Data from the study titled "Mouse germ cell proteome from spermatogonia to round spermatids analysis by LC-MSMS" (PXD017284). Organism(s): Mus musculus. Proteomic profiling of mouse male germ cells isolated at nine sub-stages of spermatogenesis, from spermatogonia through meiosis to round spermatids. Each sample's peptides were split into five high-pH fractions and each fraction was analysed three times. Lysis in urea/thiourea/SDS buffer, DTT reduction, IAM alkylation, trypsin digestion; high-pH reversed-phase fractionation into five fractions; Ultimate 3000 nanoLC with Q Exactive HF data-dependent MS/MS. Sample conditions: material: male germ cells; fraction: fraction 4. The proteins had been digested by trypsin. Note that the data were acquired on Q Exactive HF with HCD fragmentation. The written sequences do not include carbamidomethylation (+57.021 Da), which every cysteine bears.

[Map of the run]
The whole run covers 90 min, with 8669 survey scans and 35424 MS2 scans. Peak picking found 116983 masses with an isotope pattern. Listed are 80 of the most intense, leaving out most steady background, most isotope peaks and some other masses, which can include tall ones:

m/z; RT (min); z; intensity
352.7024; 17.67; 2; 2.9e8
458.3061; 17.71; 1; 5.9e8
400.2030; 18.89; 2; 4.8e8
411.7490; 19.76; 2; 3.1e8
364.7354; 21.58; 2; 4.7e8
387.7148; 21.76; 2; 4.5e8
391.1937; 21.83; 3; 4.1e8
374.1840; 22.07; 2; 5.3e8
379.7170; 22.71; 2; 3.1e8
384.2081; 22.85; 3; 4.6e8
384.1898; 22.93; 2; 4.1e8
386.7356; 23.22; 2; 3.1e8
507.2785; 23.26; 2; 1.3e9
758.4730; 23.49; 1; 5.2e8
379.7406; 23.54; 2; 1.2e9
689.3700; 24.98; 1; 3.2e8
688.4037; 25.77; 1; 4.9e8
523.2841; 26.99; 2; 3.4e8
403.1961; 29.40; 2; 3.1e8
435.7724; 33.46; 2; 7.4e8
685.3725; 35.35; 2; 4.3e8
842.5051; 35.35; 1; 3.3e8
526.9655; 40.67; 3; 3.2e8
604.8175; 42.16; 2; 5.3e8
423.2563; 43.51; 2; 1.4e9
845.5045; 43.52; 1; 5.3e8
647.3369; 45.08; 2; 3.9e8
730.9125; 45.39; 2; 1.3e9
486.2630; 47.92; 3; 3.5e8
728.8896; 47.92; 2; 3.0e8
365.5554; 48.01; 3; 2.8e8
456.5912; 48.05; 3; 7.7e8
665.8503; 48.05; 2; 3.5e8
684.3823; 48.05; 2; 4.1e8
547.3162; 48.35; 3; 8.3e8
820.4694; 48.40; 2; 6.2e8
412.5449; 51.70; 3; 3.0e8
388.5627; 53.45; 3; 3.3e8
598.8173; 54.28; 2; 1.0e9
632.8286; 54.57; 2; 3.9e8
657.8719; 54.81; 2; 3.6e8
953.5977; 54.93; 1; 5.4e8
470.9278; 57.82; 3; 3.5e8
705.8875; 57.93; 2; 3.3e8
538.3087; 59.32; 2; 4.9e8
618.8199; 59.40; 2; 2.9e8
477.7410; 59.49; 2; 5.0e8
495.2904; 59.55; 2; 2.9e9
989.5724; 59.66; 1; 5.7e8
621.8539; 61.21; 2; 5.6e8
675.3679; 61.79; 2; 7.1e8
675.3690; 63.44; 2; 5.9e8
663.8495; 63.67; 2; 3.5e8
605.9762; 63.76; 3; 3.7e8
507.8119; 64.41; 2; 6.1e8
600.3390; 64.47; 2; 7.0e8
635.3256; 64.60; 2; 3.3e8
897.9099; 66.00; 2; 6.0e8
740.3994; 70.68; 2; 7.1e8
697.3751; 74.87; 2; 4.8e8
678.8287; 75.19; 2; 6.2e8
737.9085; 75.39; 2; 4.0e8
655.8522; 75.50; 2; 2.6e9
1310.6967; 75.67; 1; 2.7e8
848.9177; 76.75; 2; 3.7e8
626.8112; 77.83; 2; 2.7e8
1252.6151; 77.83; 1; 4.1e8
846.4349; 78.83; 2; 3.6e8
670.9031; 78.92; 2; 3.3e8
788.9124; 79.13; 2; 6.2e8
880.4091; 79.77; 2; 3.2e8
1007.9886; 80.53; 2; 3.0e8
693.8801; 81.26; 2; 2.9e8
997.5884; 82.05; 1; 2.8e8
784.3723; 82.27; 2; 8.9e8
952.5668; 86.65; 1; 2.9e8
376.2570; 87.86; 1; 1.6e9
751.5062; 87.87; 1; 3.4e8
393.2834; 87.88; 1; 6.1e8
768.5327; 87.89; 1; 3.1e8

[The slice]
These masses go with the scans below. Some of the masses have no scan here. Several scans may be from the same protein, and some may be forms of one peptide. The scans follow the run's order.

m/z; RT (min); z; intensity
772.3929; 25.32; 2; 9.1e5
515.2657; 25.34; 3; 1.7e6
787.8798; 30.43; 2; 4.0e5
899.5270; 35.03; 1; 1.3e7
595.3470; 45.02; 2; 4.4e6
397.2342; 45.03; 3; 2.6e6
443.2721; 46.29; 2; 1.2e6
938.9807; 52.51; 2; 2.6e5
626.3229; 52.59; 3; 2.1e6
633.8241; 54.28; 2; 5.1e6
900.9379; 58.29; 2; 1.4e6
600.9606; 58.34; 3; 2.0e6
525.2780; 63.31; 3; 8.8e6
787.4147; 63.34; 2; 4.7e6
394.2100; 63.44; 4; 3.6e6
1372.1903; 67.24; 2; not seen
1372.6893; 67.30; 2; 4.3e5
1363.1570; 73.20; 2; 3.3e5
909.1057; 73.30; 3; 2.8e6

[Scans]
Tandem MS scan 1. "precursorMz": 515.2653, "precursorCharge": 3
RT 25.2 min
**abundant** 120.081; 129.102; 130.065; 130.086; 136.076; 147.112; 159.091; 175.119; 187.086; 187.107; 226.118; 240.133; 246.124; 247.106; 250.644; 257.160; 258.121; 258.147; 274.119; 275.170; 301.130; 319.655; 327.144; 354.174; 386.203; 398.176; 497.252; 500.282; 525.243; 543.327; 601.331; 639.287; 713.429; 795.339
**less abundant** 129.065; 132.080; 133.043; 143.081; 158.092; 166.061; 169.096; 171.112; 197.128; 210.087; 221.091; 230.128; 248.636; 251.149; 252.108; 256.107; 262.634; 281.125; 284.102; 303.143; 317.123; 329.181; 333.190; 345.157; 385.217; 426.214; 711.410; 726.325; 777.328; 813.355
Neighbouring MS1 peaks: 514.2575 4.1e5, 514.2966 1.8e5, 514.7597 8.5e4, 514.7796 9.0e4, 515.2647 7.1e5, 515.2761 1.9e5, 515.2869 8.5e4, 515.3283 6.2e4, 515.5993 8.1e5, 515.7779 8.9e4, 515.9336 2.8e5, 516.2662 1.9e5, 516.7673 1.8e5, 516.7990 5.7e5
Match: QYLHNSSLTPQQK
Est. probability: 90%
Source protein: Meiosis-specific coiled-coil domain-containing protein MEIOC (Meioc, A2AG06)
Peak identities:
- y1-H2O, 129.10
- y1-NH3, 130.09
- Imm-Y, 136.08
- y1, 147.11
- y4 2+, 250.64
- y2-H2O, 257.16
- y2-NH3, 258.15
- b4-H2O 2+, 262.63
- b2-H2O, 274.12
- y2, 275.17
- b5-H2O 2+, 319.66
- int PQQ, 354.17
- y3-H2O, 385.22
- y3-NH3, 386.20
- y4, 500.28
- b4-NH3, 525.24
- y5, 601.33
- b5-NH3, 639.29
- b6-NH3, 726.33
- b7-NH3, 813.36

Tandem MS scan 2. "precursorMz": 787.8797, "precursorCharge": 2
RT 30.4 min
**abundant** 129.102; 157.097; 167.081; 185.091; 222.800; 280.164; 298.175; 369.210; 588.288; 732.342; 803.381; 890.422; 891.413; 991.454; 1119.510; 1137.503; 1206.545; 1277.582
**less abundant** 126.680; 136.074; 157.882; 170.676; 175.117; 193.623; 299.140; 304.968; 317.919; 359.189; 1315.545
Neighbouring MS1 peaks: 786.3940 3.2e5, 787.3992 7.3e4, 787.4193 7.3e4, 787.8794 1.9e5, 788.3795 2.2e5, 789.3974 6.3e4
Match: PSLASQTSAGSPCVGR
Est. probability: 99%
Source protein: Ubiquitin carboxyl-terminal hydrolase 54 (Usp54, Q8BL06)
Peak identities:
- a2, 157.10
- b2-H2O, 167.08
- y1, 175.12
- b2, 185.09
- b3-H2O, 280.16
- b3, 298.18
- int SLAS, 359.19
- b4, 369.21
- y5, 588.29
- y7, 732.34
- y8, 803.38
- y10, 991.45
- y11, 1119.51
- y12, 1206.55
- y13, 1277.58

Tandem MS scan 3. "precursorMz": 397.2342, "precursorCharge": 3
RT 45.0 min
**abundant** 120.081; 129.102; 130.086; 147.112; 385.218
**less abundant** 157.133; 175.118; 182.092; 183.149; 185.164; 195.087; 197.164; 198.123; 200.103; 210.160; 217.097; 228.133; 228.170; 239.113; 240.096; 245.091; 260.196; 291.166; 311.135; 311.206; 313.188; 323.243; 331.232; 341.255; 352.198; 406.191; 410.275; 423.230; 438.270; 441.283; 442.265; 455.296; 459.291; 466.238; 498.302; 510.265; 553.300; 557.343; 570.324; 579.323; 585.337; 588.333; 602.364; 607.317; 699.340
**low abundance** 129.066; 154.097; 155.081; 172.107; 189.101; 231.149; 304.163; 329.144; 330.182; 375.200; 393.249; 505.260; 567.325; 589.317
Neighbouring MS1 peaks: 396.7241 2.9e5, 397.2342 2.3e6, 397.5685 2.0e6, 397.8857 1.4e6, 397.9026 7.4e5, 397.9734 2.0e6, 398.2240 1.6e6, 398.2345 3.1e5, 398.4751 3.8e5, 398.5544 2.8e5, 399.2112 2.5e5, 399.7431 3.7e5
Match: KVLNFEQAIK
Est. probability: 99%
Source protein: N-alpha-acetyltransferase 35, NatC auxiliary subunit (Naa35, Q6PHQ8)
Peak identities:
- Imm-F, 120.08
- y1-H2O, 129.10
- y1-NH3, 130.09
- y1, 147.11
- int QA-CO, 172.11
- int QA, 200.10
- b2-H2O, 210.16
- int LN, 228.13
- b2, 228.17
- y2, 260.20
- int EQA-H2O, 311.14
- int QAI, 313.19
- b3-H2O, 323.24
- int EQA, 329.14
- y3, 331.23
- b3, 341.26
- int LNF, 375.20
- b4-NH3, 438.27
- y4-H2O, 441.28
- y4-NH3, 442.27
- b4, 455.30
- y4, 459.29
- y5-H2O, 570.32
- b5-NH3, 585.34
- y5, 588.33
- b5, 602.36

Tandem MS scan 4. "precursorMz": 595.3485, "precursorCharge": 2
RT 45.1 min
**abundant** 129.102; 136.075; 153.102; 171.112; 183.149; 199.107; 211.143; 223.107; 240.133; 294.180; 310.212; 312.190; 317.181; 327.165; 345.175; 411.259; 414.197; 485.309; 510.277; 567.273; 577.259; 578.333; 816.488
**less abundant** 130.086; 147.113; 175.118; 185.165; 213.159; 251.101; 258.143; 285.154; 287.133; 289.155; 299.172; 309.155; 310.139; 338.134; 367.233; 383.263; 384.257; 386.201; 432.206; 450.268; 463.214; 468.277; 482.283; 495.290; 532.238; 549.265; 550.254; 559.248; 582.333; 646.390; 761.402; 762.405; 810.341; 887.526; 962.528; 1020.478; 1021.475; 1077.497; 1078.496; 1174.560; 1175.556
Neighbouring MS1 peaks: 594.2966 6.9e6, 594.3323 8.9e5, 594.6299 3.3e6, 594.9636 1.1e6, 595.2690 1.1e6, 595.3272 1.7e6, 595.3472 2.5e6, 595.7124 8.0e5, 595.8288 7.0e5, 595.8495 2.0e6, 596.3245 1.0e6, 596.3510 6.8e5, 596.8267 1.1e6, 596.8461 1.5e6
Match: KVLNFEQAIK
Est. probability: 60%
Close rivals: other, 40%
Source protein: N-alpha-acetyltransferase 35, NatC auxiliary subunit (Naa35, Q6PHQ8), if the peptide is right
Peak identities:
- y1-H2O, 129.10
- y1-NH3, 130.09
- y1, 147.11
- b2-NH3, 211.14
- y8, 962.53

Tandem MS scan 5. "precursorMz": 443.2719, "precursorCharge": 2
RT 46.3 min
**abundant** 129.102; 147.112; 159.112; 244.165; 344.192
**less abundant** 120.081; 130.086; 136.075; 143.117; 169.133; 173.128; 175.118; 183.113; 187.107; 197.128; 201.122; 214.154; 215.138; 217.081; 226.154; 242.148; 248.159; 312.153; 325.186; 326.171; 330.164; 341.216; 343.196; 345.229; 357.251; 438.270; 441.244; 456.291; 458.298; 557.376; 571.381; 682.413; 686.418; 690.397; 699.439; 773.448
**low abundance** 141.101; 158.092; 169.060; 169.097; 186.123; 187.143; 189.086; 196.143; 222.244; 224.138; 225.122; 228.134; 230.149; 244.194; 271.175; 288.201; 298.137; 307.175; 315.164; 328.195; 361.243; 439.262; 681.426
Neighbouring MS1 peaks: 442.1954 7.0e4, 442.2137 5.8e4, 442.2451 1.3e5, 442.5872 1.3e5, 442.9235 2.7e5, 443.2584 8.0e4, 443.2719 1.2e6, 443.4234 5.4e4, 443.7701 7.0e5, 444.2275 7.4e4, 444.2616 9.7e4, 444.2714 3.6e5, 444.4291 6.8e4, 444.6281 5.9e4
Match: SVQITLPK
Est. probability: 99%
Source protein: Dyslexia-associated protein KIAA0319-like protein (Kiaa0319l, Q8K135)
Peak identities:
- y1-H2O, 129.10
- y1-NH3, 130.09
- y1, 147.11
- a2, 159.11
- b2-H2O, 169.10
- b2, 187.11
- int IT-CO, 187.14
- int IT-H2O, 197.13
- int QI-CO, 214.15
- int IT, 215.14
- y2-H2O, 226.15
- int VQ, 228.13
- int QI, 242.15
- y2, 244.17
- b3-NH3, 298.14
- b3, 315.16
- int QIT-H2O, 325.19
- y6-H2O 2+, 341.22
- int QIT, 343.20
- y3, 357.25
- y4, 458.30
- y5, 571.38
- y6-H2O, 681.43
- y6-NH3, 682.41
- y6, 699.44

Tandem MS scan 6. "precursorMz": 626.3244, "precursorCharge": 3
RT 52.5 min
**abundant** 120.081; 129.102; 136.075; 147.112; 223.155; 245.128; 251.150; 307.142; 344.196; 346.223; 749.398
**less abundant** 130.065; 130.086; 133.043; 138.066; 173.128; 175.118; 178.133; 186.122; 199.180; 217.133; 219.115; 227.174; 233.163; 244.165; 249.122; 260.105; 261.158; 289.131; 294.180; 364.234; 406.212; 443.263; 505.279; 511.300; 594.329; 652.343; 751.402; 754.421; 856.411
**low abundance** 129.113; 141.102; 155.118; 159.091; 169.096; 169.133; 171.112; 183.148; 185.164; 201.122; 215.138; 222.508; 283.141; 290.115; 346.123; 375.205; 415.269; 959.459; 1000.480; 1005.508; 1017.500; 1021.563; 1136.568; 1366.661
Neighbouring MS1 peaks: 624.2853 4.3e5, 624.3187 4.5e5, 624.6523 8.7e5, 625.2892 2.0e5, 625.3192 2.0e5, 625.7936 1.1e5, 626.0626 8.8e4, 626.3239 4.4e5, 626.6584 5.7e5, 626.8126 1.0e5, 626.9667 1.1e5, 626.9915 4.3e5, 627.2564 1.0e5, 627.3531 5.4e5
Match: HILFTEDSGKPFVVCK
Est. probability: 99%
Source protein: Trimethylguanosine synthase (Tgs1, Q923W1)
Peak identities:
- Imm-F, 120.08
- y1-H2O, 129.10
- y1-NH3, 130.09
- Imm-C(cam), 133.04
- y1, 147.11
- int GK, 186.12
- int IL-CO, 199.18
- int PF-CO, 217.13
- a2, 223.16
- int IL, 227.17
- int LF-CO, 233.16
- int PF, 245.13
- int FT, 249.12
- b2, 251.15
- int VC, 260.11
- int LF, 261.16
- y2-H2O, 289.13
- y2-NH3, 290.12
- y2, 307.14
- int PFV, 344.20
- int TED, 346.12
- b3-H2O, 346.22
- b3, 364.23
- y6 2+, 375.21
- y3, 406.21
- int PFVV, 443.26
- y4, 505.28
- b4, 511.30
- b5-H2O, 594.33
- y5, 652.34
- y6, 749.40
- b7, 856.41
- b9, 1000.48
- y10, 1136.57
- y12, 1366.66

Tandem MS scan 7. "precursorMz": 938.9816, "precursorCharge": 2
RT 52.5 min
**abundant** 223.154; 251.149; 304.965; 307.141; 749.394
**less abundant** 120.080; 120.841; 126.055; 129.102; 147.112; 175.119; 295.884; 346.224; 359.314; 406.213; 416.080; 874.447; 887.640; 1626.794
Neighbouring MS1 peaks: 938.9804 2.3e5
Same neutral mass as scan 6, in a different charge state and at about the same time. The peaks in common include scan 6's b2, y1, y2, y3 and y6.
Match: HILFTEDSGKPFVVCK
Est. probability: 90%
Source protein: Trimethylguanosine synthase (Tgs1, Q923W1)
Peak identities:
- Imm-F, 120.08
- y1-H2O, 129.10
- y1, 147.11
- a2, 223.15
- b2, 251.15
- y2, 307.14
- b3-H2O, 346.22
- y3, 406.21
- y6, 749.39
- y14, 1626.79

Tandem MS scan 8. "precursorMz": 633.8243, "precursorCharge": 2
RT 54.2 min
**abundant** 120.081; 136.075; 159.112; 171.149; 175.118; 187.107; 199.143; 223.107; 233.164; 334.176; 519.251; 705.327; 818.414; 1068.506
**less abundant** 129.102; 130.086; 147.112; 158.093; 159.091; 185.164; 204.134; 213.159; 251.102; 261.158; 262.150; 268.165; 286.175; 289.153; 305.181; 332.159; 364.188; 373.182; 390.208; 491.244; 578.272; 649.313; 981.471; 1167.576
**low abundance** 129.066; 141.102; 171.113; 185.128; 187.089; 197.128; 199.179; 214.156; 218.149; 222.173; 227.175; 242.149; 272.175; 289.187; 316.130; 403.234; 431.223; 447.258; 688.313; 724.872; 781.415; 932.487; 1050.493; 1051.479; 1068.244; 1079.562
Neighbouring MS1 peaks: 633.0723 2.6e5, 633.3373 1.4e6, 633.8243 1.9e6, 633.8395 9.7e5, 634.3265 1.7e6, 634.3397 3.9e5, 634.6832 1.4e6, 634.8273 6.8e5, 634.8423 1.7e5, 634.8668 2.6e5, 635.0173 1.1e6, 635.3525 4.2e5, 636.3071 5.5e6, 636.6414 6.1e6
Match: VVSYLWEQSR
Est. probability: 99%
Source protein: Dyslexia-associated protein KIAA0319-like protein (Kiaa0319l, Q8K135)
Peak identities:
- Imm-Y, 136.08
- y1-NH3, 158.09
- Imm-W, 159.09
- a2, 171.15
- y1, 175.12
- b2, 199.14
- int SY-CO, 223.11
- int SY, 251.10
- y2, 262.15
- b3-H2O, 268.17
- b3, 286.18
- int WE, 316.13
- int SYL, 364.19
- y3-NH3, 373.18
- y3, 390.21
- b4-H2O, 431.22
- y7 2+, 491.24
- y4, 519.25
- y5, 705.33
- y6, 818.41
- y7, 981.47
- y8-H2O, 1050.49
- y8-NH3, 1051.48
- y8, 1068.51
- y9, 1167.58
Probable second peptide in the scan: SVFILGASGETGK/2 at m/z 633.34, with y1 147.11, b2 187.11, y2 204.13, y3 305.18, b3 334.18, b4 447.26, y6 578.27, y7 649.31

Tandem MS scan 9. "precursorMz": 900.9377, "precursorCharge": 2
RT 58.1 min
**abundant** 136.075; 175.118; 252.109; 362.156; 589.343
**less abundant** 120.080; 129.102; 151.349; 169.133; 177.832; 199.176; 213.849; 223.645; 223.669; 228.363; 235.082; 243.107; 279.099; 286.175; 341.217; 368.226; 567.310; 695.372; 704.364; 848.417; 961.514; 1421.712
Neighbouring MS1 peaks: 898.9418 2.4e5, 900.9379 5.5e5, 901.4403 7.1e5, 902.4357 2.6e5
Match: HNQGFQQLGSN[Deamidated]GFPLR
Est. probability: 90%
Source protein: Meiosis-specific coiled-coil domain-containing protein MEIOC (Meioc, A2AG06)
Peak identities:
- Imm-F, 120.08
- y1, 175.12
- b2-NH3, 235.08
- int NQ, 243.11
- b2, 252.11
- b3-H2O, 362.16
- y3-NH3, 368.23
- y5, 589.34
- y6, 704.36
- y8, 848.42
- y9, 961.51
- y13, 1421.71

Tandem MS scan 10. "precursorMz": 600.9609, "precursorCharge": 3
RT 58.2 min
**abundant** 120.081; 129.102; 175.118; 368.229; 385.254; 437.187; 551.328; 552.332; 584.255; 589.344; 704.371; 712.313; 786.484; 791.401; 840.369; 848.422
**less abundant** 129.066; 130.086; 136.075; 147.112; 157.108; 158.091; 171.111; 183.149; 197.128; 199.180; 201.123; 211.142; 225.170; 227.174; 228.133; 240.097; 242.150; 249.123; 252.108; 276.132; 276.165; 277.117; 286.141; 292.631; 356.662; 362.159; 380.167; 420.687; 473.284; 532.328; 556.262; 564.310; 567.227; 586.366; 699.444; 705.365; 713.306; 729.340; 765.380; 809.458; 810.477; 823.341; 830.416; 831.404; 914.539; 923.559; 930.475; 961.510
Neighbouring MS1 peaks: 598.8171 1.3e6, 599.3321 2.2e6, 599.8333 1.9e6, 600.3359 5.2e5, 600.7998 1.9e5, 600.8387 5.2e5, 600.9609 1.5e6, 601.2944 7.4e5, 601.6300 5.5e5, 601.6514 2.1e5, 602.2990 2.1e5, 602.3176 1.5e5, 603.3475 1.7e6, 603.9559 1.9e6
Same neutral mass as scan 9, at another charge and at about the same time. Shared peaks include scan 9's b2, y1, y5, y6, y8 and y9.
Match: HNQGFQQLGSN[Deamidated]GFPLR
Est. probability: 99%
Source protein: Meiosis-specific coiled-coil domain-containing protein MEIOC (Meioc, A2AG06)
Peak identities:
- Imm-F, 120.08
- y1-H2O, 157.11
- y1-NH3, 158.09
- int LG, 171.11
- y1, 175.12
- int PL-CO, 183.15
- int PL, 211.14
- int QL, 242.15
- b2, 252.11
- int FQ, 276.13
- b5 2+, 292.63
- b6 2+, 356.66
- b3-H2O, 362.16
- y3-NH3, 368.23
- b3, 380.17
- y3, 385.25
- b7 2+, 420.69
- b4, 437.19
- y4, 532.33
- a5, 556.26
- b5-NH3, 567.23
- b5, 584.26
- y5, 589.34
- y6, 704.37
- b6, 712.31
- y7, 791.40
- b7-NH3, 823.34
- y8-H2O, 830.42
- b7, 840.37
- y8, 848.42
- y9, 961.51

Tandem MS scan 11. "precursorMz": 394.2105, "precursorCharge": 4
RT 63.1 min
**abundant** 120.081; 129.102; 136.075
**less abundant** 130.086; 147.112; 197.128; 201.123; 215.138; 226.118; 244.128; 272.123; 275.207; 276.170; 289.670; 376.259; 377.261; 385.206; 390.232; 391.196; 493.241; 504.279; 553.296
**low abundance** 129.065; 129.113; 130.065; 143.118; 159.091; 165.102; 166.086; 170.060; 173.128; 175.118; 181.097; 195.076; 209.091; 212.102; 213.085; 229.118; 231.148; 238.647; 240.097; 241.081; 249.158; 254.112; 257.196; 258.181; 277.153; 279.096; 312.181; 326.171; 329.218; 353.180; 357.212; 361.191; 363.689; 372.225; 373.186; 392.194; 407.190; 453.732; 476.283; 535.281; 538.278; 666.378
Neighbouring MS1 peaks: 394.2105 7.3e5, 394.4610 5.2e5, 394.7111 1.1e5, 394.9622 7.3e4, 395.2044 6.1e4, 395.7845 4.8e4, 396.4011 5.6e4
Match: FKDIFQEIYDKK
Est. probability: 99%
Source protein: Isocitrate dehydrogenase [NADP] cytoplasmic (Idh1, O88844)
Peak identities:
- Imm-F, 120.08
- y1-H2O, 129.10
- y1-NH3, 130.09
- Imm-Y, 136.08
- y1, 147.11
- int DI-CO, 201.12
- int DI, 229.12
- b4-NH3 2+, 244.13
- y2-H2O, 257.20
- y2-NH3, 258.18
- y2, 275.21
- b2, 276.17
- y4 2+, 277.15
- int YD, 279.10
- int KDI, 357.21
- y3-H2O, 372.23
- b3-H2O, 373.19
- y3, 390.23
- b3, 391.20
- int YDK, 407.19
- y7-NH3 2+, 453.73
- a4, 476.28
- b4, 504.28
- y4-H2O, 535.28
- y4, 553.30
- y5, 666.38

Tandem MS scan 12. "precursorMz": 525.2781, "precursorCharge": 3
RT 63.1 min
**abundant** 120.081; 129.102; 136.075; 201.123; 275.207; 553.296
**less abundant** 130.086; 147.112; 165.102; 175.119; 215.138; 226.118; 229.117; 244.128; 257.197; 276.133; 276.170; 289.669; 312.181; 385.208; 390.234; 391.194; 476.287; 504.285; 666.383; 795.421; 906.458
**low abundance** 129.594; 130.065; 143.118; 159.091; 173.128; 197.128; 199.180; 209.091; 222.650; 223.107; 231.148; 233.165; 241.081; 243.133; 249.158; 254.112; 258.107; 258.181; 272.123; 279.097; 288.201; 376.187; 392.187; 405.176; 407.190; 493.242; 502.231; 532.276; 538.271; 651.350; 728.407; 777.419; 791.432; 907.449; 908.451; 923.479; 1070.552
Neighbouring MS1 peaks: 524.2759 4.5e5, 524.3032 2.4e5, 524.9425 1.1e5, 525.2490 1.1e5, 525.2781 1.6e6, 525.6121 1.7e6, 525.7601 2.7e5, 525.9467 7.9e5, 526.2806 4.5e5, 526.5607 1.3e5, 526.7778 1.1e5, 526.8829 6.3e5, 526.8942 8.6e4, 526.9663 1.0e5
Same neutral mass as scan 11, in a different charge state and at about the same time. Recurring here: that scan's b2, b3, b4, y1, y2, y3, y4 and y5.
Match: FKDIFQEIYDKK
Est. probability: 99%
Source protein: Isocitrate dehydrogenase [NADP] cytoplasmic (Idh1, O88844)
Peak identities:
- Imm-F, 120.08
- y1-H2O, 129.10
- y2-NH3 2+, 129.59
- y1-NH3, 130.09
- Imm-Y, 136.08
- y1, 147.11
- int DI-CO, 201.12
- int EI-CO, 215.14
- int DI, 229.12
- int EI, 243.13
- b4-NH3 2+, 244.13
- y2-H2O, 257.20
- int QE, 258.11
- y2-NH3, 258.18
- y2, 275.21
- int FQ, 276.13
- b2, 276.17
- int YD, 279.10
- int DIF, 376.19
- y3, 390.23
- b3, 391.19
- int FQE, 405.18
- int YDK, 407.19
- a4, 476.29
- b4, 504.29
- y4, 553.30
- b5, 651.35
- y5, 666.38
- y6-H2O, 777.42
- y6, 795.42
- y7-NH3, 906.46
- b7, 908.45
- y7, 923.48
- y8, 1070.55

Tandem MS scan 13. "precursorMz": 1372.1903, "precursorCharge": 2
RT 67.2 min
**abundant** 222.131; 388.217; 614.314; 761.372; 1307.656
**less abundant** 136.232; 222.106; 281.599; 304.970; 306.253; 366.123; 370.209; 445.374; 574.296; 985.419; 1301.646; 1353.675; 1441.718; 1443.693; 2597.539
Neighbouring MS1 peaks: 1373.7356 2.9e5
Match: KAVGSMPTAGSAGSVPENLNLFPEPGSK with an M+1 precursor
Est. probability: 60%
Close rivals: other, 40%
Source protein: Stromal membrane-associated protein 2 (Smap2, Q7TN29), if the peptide is right
Peak identities:
- y4-H2O, 370.21
- y4, 388.22
- b6, 574.30
- y6, 614.31
- y7, 761.37
- b15, 1301.65
- y27 2+, 1307.66
- y13, 1441.72

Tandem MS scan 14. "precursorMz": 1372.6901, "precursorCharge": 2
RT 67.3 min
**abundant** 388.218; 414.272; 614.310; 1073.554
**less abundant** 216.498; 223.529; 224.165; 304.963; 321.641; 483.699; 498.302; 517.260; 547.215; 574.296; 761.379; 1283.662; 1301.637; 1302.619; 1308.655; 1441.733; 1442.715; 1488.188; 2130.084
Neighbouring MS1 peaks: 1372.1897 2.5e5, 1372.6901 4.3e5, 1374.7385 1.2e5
Match: KAVGSMPTAGSAGSVPENLNLFPEPGSK with an M+2 precursor
Est. probability: 60%
Close rivals: other, 40%
Source protein: Stromal membrane-associated protein 2 (Smap2, Q7TN29), if the peptide is right
Peak identities:
- y4, 388.22
- y5, 517.26
- b6, 574.30
- y6, 614.31
- y7, 761.38
- b15, 1301.64
- y13, 1441.73

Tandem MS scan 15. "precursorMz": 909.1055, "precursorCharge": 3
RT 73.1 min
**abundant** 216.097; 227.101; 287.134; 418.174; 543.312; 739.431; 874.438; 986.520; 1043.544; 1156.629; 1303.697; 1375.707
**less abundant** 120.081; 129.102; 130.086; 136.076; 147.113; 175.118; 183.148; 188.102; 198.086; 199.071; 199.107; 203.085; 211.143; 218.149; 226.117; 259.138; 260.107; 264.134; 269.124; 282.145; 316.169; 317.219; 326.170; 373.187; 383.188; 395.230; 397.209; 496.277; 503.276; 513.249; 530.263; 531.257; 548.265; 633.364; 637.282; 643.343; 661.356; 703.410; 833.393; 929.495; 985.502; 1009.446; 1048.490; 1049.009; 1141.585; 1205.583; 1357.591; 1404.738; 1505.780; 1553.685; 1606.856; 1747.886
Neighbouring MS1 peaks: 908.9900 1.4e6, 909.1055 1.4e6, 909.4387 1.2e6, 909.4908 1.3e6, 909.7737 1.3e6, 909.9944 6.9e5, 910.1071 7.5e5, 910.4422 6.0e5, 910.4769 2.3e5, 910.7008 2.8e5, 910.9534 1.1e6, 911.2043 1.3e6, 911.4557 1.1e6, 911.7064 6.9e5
Match: NTAMLVCSTPQFPHGVMDPVPEVAK
Est. probability: 99%
Source protein: Sphingosine-1-phosphate lyase 1 (Sgpl1, Q8R0X7)
Peak identities:
- Imm-F, 120.08
- y1-H2O, 129.10
- y1-NH3, 130.09
- y1, 147.11
- a2, 188.10
- b2-H2O, 198.09
- b2-NH3, 199.07
- int TP, 199.11
- int AM, 203.09
- b2, 216.10
- y2, 218.15
- int PQ, 226.12
- int PE, 227.10
- a3, 259.14
- int VC, 260.11
- b3-H2O, 269.12
- b3, 287.13
- int AML, 316.17
- y3, 317.22
- int VPE, 326.17
- int LVC, 373.19
- int PEVA, 397.21
- b4, 418.17
- b5-H2O, 513.25
- b5, 531.26
- y5, 543.31
- y7, 739.43
- y16 2+, 874.44
- y9, 985.50
- y19 2+, 1048.49
- y11, 1141.59
- y13, 1375.71
- y16, 1747.89
Probable second peptide in the scan: LPTTTFIGGPENTLSLR/2 at m/z 908.99, with y1 175.12, b2 211.14, b6 661.36, y6 703.41, y9 986.52, y10 1043.54, y11 1156.63, y12 1303.70, y13 1404.74

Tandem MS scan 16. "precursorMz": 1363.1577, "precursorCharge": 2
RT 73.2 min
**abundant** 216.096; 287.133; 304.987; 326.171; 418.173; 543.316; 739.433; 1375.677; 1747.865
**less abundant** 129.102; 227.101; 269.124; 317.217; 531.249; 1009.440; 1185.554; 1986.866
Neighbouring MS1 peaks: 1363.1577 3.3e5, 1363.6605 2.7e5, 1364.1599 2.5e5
The same neutral mass as scan 15, at another charge and at about the same time. Recurring here: scan 15's b3, b4, b5, y3, y5, y7, y13 and y16.
Match: NTAMLVCSTPQFPHGVMDPVPEVAK
Est. probability: 90%
Source protein: Sphingosine-1-phosphate lyase 1 (Sgpl1, Q8R0X7)
Peak identities:
- y1-H2O, 129.10
- b2, 216.10
- int PE, 227.10
- b3-H2O, 269.12
- b3, 287.13
- y3, 317.22
- int VPE, 326.17
- b4, 418.17
- b5, 531.25
- y5, 543.32
- y7, 739.43
- b11-H2O, 1185.55
- y13, 1375.68
- y16, 1747.87
- b18, 1986.87

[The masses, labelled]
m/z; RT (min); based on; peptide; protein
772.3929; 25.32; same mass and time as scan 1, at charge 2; QYLHNSSLTPQQK; Meioc
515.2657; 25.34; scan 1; QYLHNSSLTPQQK; Meioc
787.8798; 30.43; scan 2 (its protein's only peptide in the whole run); PSLASQTSAGSPCVGR; Usp54 (rests on one peptide)
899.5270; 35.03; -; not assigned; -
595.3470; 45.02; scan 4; KVLNFEQAIK (uncertain); Naa35, if the peptide is right
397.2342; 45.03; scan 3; KVLNFEQAIK; Naa35
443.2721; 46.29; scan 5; SVQITLPK; Kiaa0319l
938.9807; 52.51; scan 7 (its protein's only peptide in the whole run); HILFTEDSGKPFVVCK; Tgs1 (rests on one peptide)
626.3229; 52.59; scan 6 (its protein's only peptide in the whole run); HILFTEDSGKPFVVCK; Tgs1 (rests on one peptide)
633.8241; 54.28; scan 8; VVSYLWEQSR; Kiaa0319l
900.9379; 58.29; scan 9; HNQGFQQLGSN[Deamidated]GFPLR; Meioc
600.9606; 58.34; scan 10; HNQGFQQLGSN[Deamidated]GFPLR; Meioc
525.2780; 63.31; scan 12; FKDIFQEIYDKK; Idh1
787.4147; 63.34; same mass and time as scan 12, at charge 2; FKDIFQEIYDKK; Idh1
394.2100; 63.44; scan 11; FKDIFQEIYDKK; Idh1
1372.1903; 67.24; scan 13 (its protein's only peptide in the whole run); KAVGSMPTAGSAGSVPENLNLFPEPGSK with an M+1 precursor (uncertain); Smap2, if the peptide is right (rests on one peptide)
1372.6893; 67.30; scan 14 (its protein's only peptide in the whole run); KAVGSMPTAGSAGSVPENLNLFPEPGSK with an M+2 precursor (uncertain); Smap2, if the peptide is right (rests on one peptide)
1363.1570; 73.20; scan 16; NTAMLVCSTPQFPHGVMDPVPEVAK; Sgpl1
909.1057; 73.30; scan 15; NTAMLVCSTPQFPHGVMDPVPEVAK; Sgpl1

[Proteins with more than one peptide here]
- Scans 1, 9 and 10: 2 peptides of Meiosis-specific coiled-coil domain-containing protein MEIOC (Meioc, A2AG06). These scans cover residues 212-224 and 685-700 of its 965 residues.
- Scans 5 and 8: 2 peptides of Dyslexia-associated protein KIAA0319-like protein (Kiaa0319l, Q8K135). These scans cover residues 315-322 and 628-637 of its 1048 residues.